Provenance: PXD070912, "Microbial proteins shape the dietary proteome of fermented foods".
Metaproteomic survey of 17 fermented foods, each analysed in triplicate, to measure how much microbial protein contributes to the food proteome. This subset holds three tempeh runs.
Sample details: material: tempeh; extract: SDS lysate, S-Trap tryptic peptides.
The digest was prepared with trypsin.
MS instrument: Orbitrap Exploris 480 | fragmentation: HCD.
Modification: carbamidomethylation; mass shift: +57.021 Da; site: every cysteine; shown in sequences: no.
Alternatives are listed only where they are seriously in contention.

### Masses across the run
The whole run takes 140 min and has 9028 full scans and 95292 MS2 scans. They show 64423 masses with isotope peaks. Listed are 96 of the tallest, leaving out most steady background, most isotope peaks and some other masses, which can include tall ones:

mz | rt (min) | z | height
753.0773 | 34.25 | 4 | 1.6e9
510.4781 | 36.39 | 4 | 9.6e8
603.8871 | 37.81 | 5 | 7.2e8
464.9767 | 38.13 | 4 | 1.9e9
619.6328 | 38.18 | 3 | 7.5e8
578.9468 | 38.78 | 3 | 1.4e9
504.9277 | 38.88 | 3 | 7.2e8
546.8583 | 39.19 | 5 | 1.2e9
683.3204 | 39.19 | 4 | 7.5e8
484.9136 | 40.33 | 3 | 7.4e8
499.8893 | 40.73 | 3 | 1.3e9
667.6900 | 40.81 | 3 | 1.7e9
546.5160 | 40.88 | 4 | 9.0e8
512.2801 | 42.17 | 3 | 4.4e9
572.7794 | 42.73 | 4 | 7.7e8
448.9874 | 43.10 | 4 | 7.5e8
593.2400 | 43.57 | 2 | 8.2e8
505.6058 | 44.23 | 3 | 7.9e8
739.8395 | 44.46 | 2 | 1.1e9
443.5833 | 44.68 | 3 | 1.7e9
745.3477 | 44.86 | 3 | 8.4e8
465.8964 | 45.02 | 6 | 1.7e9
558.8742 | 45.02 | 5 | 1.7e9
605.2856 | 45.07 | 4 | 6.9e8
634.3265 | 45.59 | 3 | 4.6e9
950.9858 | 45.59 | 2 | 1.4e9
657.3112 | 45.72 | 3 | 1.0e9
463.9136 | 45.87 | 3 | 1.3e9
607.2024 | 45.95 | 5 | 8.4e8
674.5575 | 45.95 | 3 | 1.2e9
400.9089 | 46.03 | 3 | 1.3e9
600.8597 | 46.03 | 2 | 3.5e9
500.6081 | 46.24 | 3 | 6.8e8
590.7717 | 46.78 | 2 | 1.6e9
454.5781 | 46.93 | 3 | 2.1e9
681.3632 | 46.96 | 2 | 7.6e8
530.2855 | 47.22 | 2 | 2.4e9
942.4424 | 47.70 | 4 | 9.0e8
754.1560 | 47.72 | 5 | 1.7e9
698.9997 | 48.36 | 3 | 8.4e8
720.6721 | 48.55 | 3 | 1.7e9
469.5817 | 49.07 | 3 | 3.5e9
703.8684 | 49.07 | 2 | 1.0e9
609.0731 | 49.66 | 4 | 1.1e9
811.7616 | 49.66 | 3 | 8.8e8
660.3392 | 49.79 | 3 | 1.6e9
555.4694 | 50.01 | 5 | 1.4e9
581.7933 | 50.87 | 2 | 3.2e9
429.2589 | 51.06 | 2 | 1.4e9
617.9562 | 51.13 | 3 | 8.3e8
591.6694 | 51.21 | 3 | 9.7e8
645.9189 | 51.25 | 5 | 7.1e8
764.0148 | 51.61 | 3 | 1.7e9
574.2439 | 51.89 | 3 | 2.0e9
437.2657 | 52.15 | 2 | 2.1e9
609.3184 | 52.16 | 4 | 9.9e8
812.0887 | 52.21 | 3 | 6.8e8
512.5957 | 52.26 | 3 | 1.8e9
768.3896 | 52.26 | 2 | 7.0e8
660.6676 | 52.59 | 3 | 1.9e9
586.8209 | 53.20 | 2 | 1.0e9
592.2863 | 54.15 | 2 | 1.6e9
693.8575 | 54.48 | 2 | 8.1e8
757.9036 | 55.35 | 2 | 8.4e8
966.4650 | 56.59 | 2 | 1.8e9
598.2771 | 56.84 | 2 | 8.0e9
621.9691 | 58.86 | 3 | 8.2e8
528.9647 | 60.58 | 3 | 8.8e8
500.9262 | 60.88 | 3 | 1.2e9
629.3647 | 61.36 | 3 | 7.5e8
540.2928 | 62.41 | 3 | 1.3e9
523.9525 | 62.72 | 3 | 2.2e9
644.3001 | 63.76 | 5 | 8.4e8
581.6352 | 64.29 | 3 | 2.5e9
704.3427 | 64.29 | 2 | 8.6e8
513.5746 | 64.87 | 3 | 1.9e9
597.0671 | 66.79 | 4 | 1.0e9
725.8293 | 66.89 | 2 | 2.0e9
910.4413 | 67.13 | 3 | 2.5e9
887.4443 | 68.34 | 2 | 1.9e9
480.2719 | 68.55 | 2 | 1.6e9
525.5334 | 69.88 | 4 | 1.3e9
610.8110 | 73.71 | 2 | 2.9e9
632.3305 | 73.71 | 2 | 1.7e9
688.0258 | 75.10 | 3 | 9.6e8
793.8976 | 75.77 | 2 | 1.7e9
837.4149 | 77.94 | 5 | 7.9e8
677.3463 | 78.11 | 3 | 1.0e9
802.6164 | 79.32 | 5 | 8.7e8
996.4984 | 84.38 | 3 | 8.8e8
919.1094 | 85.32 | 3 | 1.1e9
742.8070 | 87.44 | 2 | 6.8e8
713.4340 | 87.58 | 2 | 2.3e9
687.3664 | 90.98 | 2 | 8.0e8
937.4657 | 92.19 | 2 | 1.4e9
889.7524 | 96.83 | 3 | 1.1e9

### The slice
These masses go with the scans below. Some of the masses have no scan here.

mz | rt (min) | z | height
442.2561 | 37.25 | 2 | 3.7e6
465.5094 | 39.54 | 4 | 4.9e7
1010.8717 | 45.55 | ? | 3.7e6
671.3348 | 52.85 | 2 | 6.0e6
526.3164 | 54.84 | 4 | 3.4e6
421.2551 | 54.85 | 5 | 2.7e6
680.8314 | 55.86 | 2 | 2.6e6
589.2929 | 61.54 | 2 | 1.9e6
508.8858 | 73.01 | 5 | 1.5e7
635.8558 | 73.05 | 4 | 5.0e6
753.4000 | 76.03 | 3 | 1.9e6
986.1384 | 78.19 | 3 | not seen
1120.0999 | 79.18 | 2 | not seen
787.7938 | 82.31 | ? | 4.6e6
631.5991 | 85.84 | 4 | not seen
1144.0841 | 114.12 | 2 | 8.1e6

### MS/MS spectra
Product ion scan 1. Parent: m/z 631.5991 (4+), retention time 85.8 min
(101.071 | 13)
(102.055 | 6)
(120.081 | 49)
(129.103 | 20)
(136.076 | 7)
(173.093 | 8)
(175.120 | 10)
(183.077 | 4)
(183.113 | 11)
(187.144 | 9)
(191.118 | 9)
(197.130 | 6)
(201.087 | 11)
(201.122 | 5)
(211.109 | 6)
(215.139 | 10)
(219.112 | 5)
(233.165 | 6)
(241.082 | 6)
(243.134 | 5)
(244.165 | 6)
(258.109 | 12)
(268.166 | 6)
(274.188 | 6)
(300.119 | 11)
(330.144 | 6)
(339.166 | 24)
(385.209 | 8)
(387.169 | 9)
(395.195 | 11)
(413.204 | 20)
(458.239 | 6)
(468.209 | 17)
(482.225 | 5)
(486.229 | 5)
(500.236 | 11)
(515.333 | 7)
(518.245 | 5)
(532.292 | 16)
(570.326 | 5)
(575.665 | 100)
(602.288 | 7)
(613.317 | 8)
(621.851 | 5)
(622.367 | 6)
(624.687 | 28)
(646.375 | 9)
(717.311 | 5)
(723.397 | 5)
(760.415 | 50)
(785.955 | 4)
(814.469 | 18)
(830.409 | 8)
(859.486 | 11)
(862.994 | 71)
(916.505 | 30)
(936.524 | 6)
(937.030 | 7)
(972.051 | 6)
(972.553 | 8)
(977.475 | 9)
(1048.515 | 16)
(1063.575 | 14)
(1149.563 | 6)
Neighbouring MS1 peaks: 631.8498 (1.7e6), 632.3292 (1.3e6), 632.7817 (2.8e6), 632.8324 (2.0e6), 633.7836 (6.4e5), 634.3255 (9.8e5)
Match: [Gln->pyro-Glu]-QVQELAFPGSAQDVERLLKKQR [0.90]
Marked peaks: 175.120 y1+; 785.955 y13++; 814.469 y14++; 862.994 y15++; 575.665 y15+++; 936.524 y16++; 624.687 y16+++; 972.051 y17++; 211.109 b2+; 339.166 b3+; 468.209 b4+; 183.113 a2+; 191.118 internal AF-CO; 215.139 internal EL-CO; 219.112 internal AF; 243.134 internal EL; 258.109 internal QE; 101.071 Imm-Q; 102.055 Imm-E; 120.081 Imm-F; 937.030 y16++ M+1; 972.553 y17++ M+1
Likely also present: EAFGVNMQIVR, charge 2, m/z 632.33; its peaks: 201.087 b2+; 274.188 y2+; 515.333 y4+; 646.375 y5+; 760.415 y6+; 859.486 y7+; 916.505 y8+; 1063.575 y9+

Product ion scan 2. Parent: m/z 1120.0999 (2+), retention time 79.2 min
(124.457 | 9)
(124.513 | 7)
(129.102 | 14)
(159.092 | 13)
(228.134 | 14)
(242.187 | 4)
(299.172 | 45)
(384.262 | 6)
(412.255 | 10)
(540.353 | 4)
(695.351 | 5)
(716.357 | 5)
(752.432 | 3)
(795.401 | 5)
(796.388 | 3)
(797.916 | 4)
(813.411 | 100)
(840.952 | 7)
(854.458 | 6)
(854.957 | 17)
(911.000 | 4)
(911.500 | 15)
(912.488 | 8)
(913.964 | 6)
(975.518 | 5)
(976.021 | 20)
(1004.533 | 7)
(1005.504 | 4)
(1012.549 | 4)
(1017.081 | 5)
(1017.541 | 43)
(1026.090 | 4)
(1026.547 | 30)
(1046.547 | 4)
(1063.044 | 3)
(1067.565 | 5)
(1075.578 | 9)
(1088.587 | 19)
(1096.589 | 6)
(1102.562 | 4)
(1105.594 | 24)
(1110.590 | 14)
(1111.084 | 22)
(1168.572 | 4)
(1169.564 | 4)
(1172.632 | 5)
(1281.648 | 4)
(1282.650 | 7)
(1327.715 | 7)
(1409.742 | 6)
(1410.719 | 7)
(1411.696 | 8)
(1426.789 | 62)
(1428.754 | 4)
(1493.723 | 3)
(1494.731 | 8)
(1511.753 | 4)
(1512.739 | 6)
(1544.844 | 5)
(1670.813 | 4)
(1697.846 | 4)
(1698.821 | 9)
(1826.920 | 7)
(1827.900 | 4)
Match: [Gln->pyro-Glu]-QIKNNNPFKFLVPPQESQK [0.90]
Marked peaks: 716.357 y6+; 813.411 y7+; 912.488 y8+; 1172.632 y10+; 1544.844 y13+; 695.351 b6+; 1067.565 b9+; 1327.715 b11+; 1426.789 b12+; 129.102 y1-H2O+; 795.401 y7-H2O+; 796.388 y7-NH3+; 1111.084 precursor-H2O++

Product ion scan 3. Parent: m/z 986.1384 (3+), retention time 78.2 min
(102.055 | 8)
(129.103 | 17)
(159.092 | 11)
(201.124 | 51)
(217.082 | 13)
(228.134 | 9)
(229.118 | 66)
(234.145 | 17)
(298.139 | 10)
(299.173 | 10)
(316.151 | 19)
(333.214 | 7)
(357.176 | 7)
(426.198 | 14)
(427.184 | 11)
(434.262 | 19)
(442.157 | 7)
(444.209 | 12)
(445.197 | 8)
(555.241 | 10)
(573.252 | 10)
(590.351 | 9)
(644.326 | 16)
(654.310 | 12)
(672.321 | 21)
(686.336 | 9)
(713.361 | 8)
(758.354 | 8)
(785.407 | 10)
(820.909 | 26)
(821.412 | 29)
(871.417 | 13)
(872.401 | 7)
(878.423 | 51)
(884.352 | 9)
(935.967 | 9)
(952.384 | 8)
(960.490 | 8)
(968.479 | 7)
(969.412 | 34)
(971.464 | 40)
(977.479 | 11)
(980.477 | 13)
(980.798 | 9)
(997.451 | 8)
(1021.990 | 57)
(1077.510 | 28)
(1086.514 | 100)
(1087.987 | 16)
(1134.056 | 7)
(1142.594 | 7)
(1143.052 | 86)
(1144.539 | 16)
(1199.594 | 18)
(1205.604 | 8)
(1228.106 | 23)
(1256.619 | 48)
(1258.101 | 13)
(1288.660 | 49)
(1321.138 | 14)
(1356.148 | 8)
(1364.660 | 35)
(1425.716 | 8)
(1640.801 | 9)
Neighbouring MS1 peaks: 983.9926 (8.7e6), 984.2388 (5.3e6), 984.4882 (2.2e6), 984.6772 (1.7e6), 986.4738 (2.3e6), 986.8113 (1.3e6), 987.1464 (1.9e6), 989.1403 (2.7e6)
Match: VESEGGLIETWN[Deamidated]SQHPELQCAGVTVSK [0.98]
Marked peaks: 234.145 y2+; 333.214 y3+; 434.262 y4+; 590.351 y6+; 821.412 y8+; 1288.660 y12+; 1425.716 y13+; 713.361 y13++; 1640.801 y15+; 820.909 y15++; 878.423 y16++; 971.464 y17++; 1021.990 y18++; 1086.514 y19++; 1143.052 y20++; 1199.594 y21++; 1228.106 y22++; 1256.619 y23++; 1321.138 y24++; 1364.660 y25++; 229.118 b2+; 316.151 b3+; 445.197 b4+; 672.321 b7+; 785.407 b8+; 129.103 y1-H2O+; 1077.510 y19-H2O++; 1134.056 y20-H2O++; 1356.148 y25-NH3++; 298.139 b3-H2O+; 427.184 b4-H2O+; 654.310 b7-H2O+; 201.124 a2+; 644.326 a7+; 980.477 precursor-NH3+++; 217.082 internal ES; 228.134 internal GGL; 357.176 internal EGGL; 102.055 Imm-E; 159.092 Imm-W

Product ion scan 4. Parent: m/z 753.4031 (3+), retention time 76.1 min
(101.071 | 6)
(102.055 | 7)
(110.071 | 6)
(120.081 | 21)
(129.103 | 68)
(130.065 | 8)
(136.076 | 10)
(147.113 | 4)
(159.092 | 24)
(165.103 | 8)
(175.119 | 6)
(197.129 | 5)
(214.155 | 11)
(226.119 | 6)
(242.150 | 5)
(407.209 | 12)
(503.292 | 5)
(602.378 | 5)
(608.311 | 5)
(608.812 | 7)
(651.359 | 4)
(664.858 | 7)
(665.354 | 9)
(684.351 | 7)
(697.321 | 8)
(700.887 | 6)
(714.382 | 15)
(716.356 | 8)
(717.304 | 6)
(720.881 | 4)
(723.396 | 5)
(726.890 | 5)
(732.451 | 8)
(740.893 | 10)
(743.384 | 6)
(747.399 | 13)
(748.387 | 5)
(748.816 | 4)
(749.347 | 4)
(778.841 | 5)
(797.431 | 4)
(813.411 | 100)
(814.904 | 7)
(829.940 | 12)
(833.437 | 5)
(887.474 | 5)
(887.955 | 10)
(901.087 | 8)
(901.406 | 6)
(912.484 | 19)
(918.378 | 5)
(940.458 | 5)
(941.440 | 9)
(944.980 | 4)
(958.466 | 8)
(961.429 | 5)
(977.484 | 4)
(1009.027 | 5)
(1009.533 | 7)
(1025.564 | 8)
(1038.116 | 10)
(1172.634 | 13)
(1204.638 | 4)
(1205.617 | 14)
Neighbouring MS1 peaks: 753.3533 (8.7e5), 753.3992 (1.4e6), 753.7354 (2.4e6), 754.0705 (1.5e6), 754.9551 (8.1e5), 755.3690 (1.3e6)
Compared with scan 2, this peptide measures about 19.00 Da heavier. Shared peaks include scan 2's y6+, y7+, y8+ and y10+.
Match: QIKN[Deamidated]N[Deamidated]NPFKFLVPPQESQK [0.55]; else QIKNN[Deamidated]N[Deamidated]PFKFLVPPQESQK [0.25]; else QIKN[Deamidated]NN[Deamidated]PFKFLVPPQESQK [0.15]
Positional isomers that this scan does not fully resolve.
Marked peaks, assuming the first: 147.113 y1+; 716.356 y6+; 813.411 y7+; 407.209 y7++; 912.484 y8+; 1025.564 y9+; 1172.634 y10+; 829.940 y14++; 887.474 y15++; 944.980 y16++; 1009.027 y17++; 242.150 b2+; 958.466 b8+; 723.396 b12++; 129.103 y1-H2O+; 697.321 b6-NH3+; 940.458 b8-H2O+; 941.440 b8-NH3+; 608.311 b10-H2O++; 608.812 b10-NH3++; 664.858 b11-H2O++; 665.354 b11-NH3++; 714.382 b12-H2O++; 101.071 a1+; 214.155 a2+; 747.399 precursor-H2O+++; 197.129 internal VP; 226.119 internal PQ; 102.055 Imm-E; 120.081 Imm-F; 1009.533 y17++ M+1

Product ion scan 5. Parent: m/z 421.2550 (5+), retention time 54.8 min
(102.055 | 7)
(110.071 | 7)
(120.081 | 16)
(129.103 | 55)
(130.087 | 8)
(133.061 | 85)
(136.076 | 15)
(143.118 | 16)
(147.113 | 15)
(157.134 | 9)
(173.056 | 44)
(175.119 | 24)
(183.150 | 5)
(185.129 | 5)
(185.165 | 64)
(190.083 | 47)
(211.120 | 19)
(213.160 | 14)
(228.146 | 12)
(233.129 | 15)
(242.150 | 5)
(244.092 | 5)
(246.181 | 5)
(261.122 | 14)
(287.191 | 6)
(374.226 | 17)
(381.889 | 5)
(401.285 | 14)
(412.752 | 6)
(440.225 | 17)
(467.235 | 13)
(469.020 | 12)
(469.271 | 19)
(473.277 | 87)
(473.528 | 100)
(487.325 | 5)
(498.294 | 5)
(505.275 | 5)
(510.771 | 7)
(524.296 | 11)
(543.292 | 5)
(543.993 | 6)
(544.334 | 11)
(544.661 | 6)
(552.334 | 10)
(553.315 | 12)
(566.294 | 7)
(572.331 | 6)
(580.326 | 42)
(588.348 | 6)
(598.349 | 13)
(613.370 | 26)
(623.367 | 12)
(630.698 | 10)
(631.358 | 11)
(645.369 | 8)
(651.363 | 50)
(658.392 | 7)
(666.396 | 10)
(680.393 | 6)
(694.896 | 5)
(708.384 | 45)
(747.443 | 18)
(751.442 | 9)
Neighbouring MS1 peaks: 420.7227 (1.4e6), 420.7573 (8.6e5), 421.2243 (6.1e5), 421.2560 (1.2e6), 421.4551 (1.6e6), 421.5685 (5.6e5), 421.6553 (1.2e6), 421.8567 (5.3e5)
Match: LVPYKIVNKDGKPYIQVK [0.99]
Marked peaks: 147.113 y1+; 246.181 y2+; 487.325 y4+; 747.443 y6+; 374.226 y6++; 524.296 y9++; 588.348 y10++; 645.369 y11++; 694.896 y12++; 751.442 y13++; 543.993 y14+++; 598.349 y15+++; 630.698 y16+++; 213.160 b2+; 473.277 b4+; 129.103 y1-H2O+; 130.087 y1-NH3+; 185.165 a2+; 136.076 Imm-Y

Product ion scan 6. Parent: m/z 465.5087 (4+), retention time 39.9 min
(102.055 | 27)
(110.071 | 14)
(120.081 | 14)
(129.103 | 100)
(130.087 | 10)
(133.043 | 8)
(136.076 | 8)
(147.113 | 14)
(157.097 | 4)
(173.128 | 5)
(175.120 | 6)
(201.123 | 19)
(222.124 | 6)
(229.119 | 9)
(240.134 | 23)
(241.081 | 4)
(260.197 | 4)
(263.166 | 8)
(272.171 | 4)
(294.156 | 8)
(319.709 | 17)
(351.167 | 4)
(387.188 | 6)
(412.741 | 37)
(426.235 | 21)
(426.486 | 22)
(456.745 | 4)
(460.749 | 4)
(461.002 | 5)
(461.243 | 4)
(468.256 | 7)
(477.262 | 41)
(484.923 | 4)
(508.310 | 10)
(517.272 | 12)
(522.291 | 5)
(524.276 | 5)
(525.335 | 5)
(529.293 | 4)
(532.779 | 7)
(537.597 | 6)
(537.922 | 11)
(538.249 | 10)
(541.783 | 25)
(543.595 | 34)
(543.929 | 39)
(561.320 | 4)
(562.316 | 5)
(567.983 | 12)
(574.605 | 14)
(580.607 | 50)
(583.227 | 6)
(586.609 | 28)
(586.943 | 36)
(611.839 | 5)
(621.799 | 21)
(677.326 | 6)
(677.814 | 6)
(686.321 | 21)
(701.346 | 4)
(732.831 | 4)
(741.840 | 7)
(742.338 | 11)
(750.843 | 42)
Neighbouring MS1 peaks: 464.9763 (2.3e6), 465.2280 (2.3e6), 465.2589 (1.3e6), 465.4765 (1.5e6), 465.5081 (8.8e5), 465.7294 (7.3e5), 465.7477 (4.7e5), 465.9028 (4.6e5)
Match: none found

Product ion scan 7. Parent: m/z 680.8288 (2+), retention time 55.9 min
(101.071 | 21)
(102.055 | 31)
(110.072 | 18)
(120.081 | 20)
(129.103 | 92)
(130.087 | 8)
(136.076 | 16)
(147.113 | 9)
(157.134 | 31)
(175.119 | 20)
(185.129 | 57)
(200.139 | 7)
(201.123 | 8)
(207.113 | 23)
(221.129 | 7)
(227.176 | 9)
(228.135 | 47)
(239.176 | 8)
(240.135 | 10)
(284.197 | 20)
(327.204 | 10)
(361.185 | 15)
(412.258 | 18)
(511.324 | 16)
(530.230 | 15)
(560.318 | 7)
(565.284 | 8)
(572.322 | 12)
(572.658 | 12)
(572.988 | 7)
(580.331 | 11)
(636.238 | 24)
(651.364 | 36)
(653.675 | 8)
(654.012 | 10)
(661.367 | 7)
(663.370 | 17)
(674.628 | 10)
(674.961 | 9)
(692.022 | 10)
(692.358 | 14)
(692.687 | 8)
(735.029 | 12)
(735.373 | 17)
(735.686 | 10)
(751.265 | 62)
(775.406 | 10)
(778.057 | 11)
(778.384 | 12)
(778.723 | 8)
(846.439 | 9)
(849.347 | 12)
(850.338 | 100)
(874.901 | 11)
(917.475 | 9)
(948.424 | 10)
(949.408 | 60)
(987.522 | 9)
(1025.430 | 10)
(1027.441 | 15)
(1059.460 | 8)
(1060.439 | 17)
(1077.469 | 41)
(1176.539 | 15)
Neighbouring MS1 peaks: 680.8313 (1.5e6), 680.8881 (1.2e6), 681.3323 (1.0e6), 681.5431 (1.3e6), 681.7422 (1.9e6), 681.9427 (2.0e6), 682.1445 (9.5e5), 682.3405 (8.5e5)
Match: ALVQVVN[Deamidated]CN[Deamidated]GER [0.99]
Marked peaks: 175.119 y1+; 361.185 y3+; 636.238 y5+; 751.265 y6+; 850.338 y7+; 949.408 y8+; 1077.469 y9+; 1176.539 y10+; 185.129 b2+; 284.197 b3+; 412.258 b4+; 511.324 b5+; 1059.460 y9-H2O+; 1060.439 y9-NH3+; 530.230 y9-H2O++; 157.134 a2+; 200.139 internal VQ-CO; 228.135 internal VQ; 327.204 internal VQV; 101.071 Imm-Q; 102.055 Imm-E

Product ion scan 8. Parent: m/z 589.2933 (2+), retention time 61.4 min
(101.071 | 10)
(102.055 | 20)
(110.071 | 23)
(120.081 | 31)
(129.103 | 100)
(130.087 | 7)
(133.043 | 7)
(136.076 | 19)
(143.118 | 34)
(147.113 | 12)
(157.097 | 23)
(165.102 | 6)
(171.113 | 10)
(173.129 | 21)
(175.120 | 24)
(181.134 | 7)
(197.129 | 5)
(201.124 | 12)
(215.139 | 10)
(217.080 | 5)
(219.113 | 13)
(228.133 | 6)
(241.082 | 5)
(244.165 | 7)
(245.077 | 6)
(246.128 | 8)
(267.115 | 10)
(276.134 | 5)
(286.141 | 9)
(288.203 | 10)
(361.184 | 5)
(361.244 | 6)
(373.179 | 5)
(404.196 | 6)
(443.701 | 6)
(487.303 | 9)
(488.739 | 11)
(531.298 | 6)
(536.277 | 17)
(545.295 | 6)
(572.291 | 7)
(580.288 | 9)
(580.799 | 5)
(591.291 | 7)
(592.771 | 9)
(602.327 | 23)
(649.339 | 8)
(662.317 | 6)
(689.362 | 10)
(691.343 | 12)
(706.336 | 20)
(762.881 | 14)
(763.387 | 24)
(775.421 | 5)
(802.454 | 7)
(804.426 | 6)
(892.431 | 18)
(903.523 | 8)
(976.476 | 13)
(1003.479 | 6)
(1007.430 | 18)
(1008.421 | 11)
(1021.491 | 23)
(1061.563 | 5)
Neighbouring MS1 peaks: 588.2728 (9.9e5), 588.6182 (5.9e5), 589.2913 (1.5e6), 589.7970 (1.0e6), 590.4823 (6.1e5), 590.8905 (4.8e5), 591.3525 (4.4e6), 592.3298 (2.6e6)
Match: KM[Oxidation]QEVQGWR [0.35]; else DEDKVLM[Oxidation]SPK [0.15]; else other [0.50]
Another sequence also explains some of the peaks.
Marked peaks, assuming the first: 175.120 y1+; 276.134 b2+; 404.196 b3+; 1003.479 b8+; 580.288 precursor-H2O++; 101.071 Imm-Q; 102.055 Imm-E

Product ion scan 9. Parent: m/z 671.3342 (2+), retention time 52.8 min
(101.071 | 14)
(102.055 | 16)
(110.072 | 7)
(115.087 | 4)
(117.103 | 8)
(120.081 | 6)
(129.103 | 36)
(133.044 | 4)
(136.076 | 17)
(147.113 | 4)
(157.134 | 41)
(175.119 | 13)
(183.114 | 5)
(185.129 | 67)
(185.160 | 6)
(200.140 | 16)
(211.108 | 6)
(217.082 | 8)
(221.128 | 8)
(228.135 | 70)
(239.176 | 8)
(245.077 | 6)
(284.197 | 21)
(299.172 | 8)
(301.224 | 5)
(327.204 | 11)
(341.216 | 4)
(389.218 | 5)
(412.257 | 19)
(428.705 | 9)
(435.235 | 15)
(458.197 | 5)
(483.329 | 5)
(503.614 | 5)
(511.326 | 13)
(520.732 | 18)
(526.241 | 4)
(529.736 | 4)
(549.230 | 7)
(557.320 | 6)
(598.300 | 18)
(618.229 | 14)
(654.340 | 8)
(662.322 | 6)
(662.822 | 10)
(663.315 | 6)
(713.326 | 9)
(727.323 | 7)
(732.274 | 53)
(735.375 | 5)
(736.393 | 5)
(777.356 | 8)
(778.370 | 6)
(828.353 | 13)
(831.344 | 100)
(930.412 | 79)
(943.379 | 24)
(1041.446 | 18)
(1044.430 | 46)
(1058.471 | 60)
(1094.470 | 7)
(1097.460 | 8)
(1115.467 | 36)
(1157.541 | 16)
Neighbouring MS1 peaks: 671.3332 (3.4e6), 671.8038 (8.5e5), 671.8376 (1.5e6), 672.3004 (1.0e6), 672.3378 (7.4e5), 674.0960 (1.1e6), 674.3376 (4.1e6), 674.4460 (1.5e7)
Against scan 7, the neutral mass is about 18.99 Da lighter. Shared peaks include scan 7's b2+, b3+, b4+, b5+ and y1+. Shifted by that mass: that scan's y6+ to 732.274, y7+ to 831.344, y8+ to 930.412, y9+ to 1058.471, y10+ to 1157.541.
Match: ALVQVVNCN[Ammonia-loss]GER [0.70]; else other [0.30]
Marked peaks: 175.119 y1+; 458.197 y4+; 618.229 y5+; 732.274 y6+; 831.344 y7+; 930.412 y8+; 1058.471 y9+; 529.736 y9++; 1157.541 y10+; 185.129 b2+; 284.197 b3+; 412.257 b4+; 511.326 b5+; 1041.446 y9-NH3+; 520.732 y9-H2O++; 157.134 a2+; 483.329 a5+; 662.322 precursor-H2O++; 662.822 precursor-NH3++; 200.140 internal VQ-CO; 228.135 internal VQ; 327.204 internal VQV; 101.071 Imm-Q; 102.055 Imm-E; 133.044 Imm-C(cam)

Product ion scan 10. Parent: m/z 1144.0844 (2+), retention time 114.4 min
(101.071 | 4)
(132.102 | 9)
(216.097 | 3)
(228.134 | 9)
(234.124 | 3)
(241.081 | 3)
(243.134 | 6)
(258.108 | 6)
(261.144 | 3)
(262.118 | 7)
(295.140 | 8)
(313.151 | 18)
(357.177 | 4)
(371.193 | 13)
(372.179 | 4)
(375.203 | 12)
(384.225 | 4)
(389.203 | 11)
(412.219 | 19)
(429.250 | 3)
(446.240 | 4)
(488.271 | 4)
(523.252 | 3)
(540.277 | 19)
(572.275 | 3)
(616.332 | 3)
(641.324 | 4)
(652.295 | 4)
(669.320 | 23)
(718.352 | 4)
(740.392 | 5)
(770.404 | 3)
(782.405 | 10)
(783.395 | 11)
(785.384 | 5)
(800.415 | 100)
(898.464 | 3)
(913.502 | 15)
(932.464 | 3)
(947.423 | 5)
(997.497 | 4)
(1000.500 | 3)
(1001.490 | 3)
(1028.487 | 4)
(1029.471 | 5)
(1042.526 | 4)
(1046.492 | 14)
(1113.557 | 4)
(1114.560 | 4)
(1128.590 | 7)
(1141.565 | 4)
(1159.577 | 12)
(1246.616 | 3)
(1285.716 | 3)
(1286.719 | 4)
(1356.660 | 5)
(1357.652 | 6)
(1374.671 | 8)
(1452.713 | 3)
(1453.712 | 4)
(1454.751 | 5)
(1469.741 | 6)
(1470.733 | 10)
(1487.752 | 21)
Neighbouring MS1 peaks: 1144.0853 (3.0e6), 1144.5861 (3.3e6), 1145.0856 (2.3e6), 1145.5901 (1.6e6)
Match: no confident match

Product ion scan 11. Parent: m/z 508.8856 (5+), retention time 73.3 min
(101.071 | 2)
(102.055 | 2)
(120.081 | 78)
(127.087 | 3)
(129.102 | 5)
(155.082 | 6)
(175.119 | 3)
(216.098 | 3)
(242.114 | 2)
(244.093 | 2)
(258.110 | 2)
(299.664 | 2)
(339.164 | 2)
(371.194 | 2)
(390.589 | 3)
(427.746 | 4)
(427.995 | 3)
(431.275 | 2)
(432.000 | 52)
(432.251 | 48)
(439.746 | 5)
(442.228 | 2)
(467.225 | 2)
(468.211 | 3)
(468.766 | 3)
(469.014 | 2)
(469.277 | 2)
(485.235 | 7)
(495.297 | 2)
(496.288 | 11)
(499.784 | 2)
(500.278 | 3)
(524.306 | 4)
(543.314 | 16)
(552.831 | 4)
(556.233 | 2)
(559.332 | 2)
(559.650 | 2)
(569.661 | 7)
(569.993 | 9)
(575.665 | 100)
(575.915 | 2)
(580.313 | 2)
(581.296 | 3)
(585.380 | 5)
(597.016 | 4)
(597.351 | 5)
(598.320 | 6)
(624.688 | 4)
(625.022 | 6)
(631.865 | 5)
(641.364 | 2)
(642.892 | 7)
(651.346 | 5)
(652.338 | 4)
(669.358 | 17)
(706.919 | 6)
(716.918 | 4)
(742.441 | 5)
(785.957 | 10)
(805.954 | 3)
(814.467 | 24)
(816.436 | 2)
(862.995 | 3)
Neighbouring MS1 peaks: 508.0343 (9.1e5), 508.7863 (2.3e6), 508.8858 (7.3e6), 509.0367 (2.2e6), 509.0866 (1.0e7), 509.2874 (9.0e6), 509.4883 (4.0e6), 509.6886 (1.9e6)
Compared with scan 1, this peptide measures about 17.02 Da heavier. The peaks in common include scan 1's y1+, y13++, y14++, y15++, y15+++ and y16+++. Moved by the same mass: that scan's b4+ to 485.235.
Match: QVQELAFPGSAQDVERLLKKQR [0.99]
Marked peaks: 175.119 y1+; 431.275 y3+; 585.380 y9++; 390.589 y9+++; 642.892 y10++; 706.919 y11++; 742.441 y12++; 495.297 y12+++; 785.957 y13++; 524.306 y13+++; 814.467 y14++; 543.314 y14+++; 862.995 y15++; 575.665 y15+++; 624.688 y16+++; 485.235 b4+; 598.320 b5+; 669.358 b6+; 805.954 y14-NH3++; 339.164 b3-NH3+; 467.225 b4-H2O+; 468.211 b4-NH3+; 580.313 b5-H2O+; 581.296 b5-NH3+; 651.346 b6-H2O+; 101.071 a1+; 641.364 a6+; 127.087 internal PG-CO; 155.082 internal PG; 216.098 internal GSA; 242.114 internal PGS; 244.093 internal QD; 258.110 internal QE; 371.194 internal QEL; 442.228 internal QELA; 102.055 Imm-E; 120.081 Imm-F; 625.022 y16+++ M+1

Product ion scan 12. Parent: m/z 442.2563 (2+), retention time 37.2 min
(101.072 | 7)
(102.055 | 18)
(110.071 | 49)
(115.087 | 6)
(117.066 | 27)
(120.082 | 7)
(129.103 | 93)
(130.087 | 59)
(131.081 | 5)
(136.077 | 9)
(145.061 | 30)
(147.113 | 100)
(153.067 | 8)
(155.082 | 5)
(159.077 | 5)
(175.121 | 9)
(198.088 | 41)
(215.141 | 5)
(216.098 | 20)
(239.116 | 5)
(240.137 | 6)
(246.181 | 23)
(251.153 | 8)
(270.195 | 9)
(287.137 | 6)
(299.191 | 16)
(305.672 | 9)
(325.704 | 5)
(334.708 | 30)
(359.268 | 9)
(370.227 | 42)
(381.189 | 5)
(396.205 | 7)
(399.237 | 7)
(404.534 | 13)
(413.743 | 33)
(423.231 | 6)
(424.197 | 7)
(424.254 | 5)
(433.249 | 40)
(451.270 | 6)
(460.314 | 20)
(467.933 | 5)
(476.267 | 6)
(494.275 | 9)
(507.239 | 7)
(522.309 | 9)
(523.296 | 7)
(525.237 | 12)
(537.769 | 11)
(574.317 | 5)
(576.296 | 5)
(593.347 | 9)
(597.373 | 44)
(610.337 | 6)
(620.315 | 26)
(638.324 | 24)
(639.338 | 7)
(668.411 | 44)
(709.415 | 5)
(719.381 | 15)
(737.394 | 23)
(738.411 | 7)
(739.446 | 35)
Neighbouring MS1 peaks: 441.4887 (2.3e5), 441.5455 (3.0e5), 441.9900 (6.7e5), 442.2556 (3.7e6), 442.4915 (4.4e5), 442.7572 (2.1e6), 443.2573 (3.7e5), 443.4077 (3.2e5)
Match: GSAAHTLVK [0.99]
Marked peaks: 147.113 y1+; 246.181 y2+; 359.268 y3+; 460.314 y4+; 597.373 y5+; 299.191 y5++; 668.411 y6+; 334.708 y6++; 739.446 y7+; 370.227 y7++; 413.743 y8++; 145.061 b2+; 216.098 b3+; 287.137 b4+; 424.197 b5+; 525.237 b6+; 638.324 b7+; 737.394 b8+; 129.103 y1-H2O+; 130.087 y1-NH3+; 325.704 y6-H2O++; 198.088 b3-H2O+; 620.315 b7-H2O+; 719.381 b8-H2O+; 117.066 a2+; 433.249 precursor-H2O++; 131.081 internal SA-CO; 159.077 internal SA; 215.141 internal TL; 239.116 internal HT; 381.189 internal AAHT; 451.270 internal HTLV; 110.071 Imm-H

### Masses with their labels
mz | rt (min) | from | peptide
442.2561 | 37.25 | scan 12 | GSAAHTLVK
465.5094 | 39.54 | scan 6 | unassigned
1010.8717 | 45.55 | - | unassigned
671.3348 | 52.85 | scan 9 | ALVQVVNCN[Ammonia-loss]GER (uncertain)
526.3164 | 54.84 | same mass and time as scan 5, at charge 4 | LVPYKIVNKDGKPYIQVK
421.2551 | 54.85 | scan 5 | LVPYKIVNKDGKPYIQVK
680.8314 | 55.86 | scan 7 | ALVQVVN[Deamidated]CN[Deamidated]GER
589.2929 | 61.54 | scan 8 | KM[Oxidation]QEVQGWR (only a guess)
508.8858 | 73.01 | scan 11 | QVQELAFPGSAQDVERLLKKQR
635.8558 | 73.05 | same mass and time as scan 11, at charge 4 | QVQELAFPGSAQDVERLLKKQR
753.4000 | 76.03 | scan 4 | QIKN[Deamidated]N[Deamidated]NPFKFLVPPQESQK (site uncertain)
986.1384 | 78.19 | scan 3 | VESEGGLIETWN[Deamidated]SQHPELQCAGVTVSK
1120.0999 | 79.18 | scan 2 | [Gln->pyro-Glu]-QIKNNNPFKFLVPPQESQK
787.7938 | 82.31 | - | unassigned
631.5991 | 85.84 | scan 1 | [Gln->pyro-Glu]-QVQELAFPGSAQDVERLLKKQR
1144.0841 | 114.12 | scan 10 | unassigned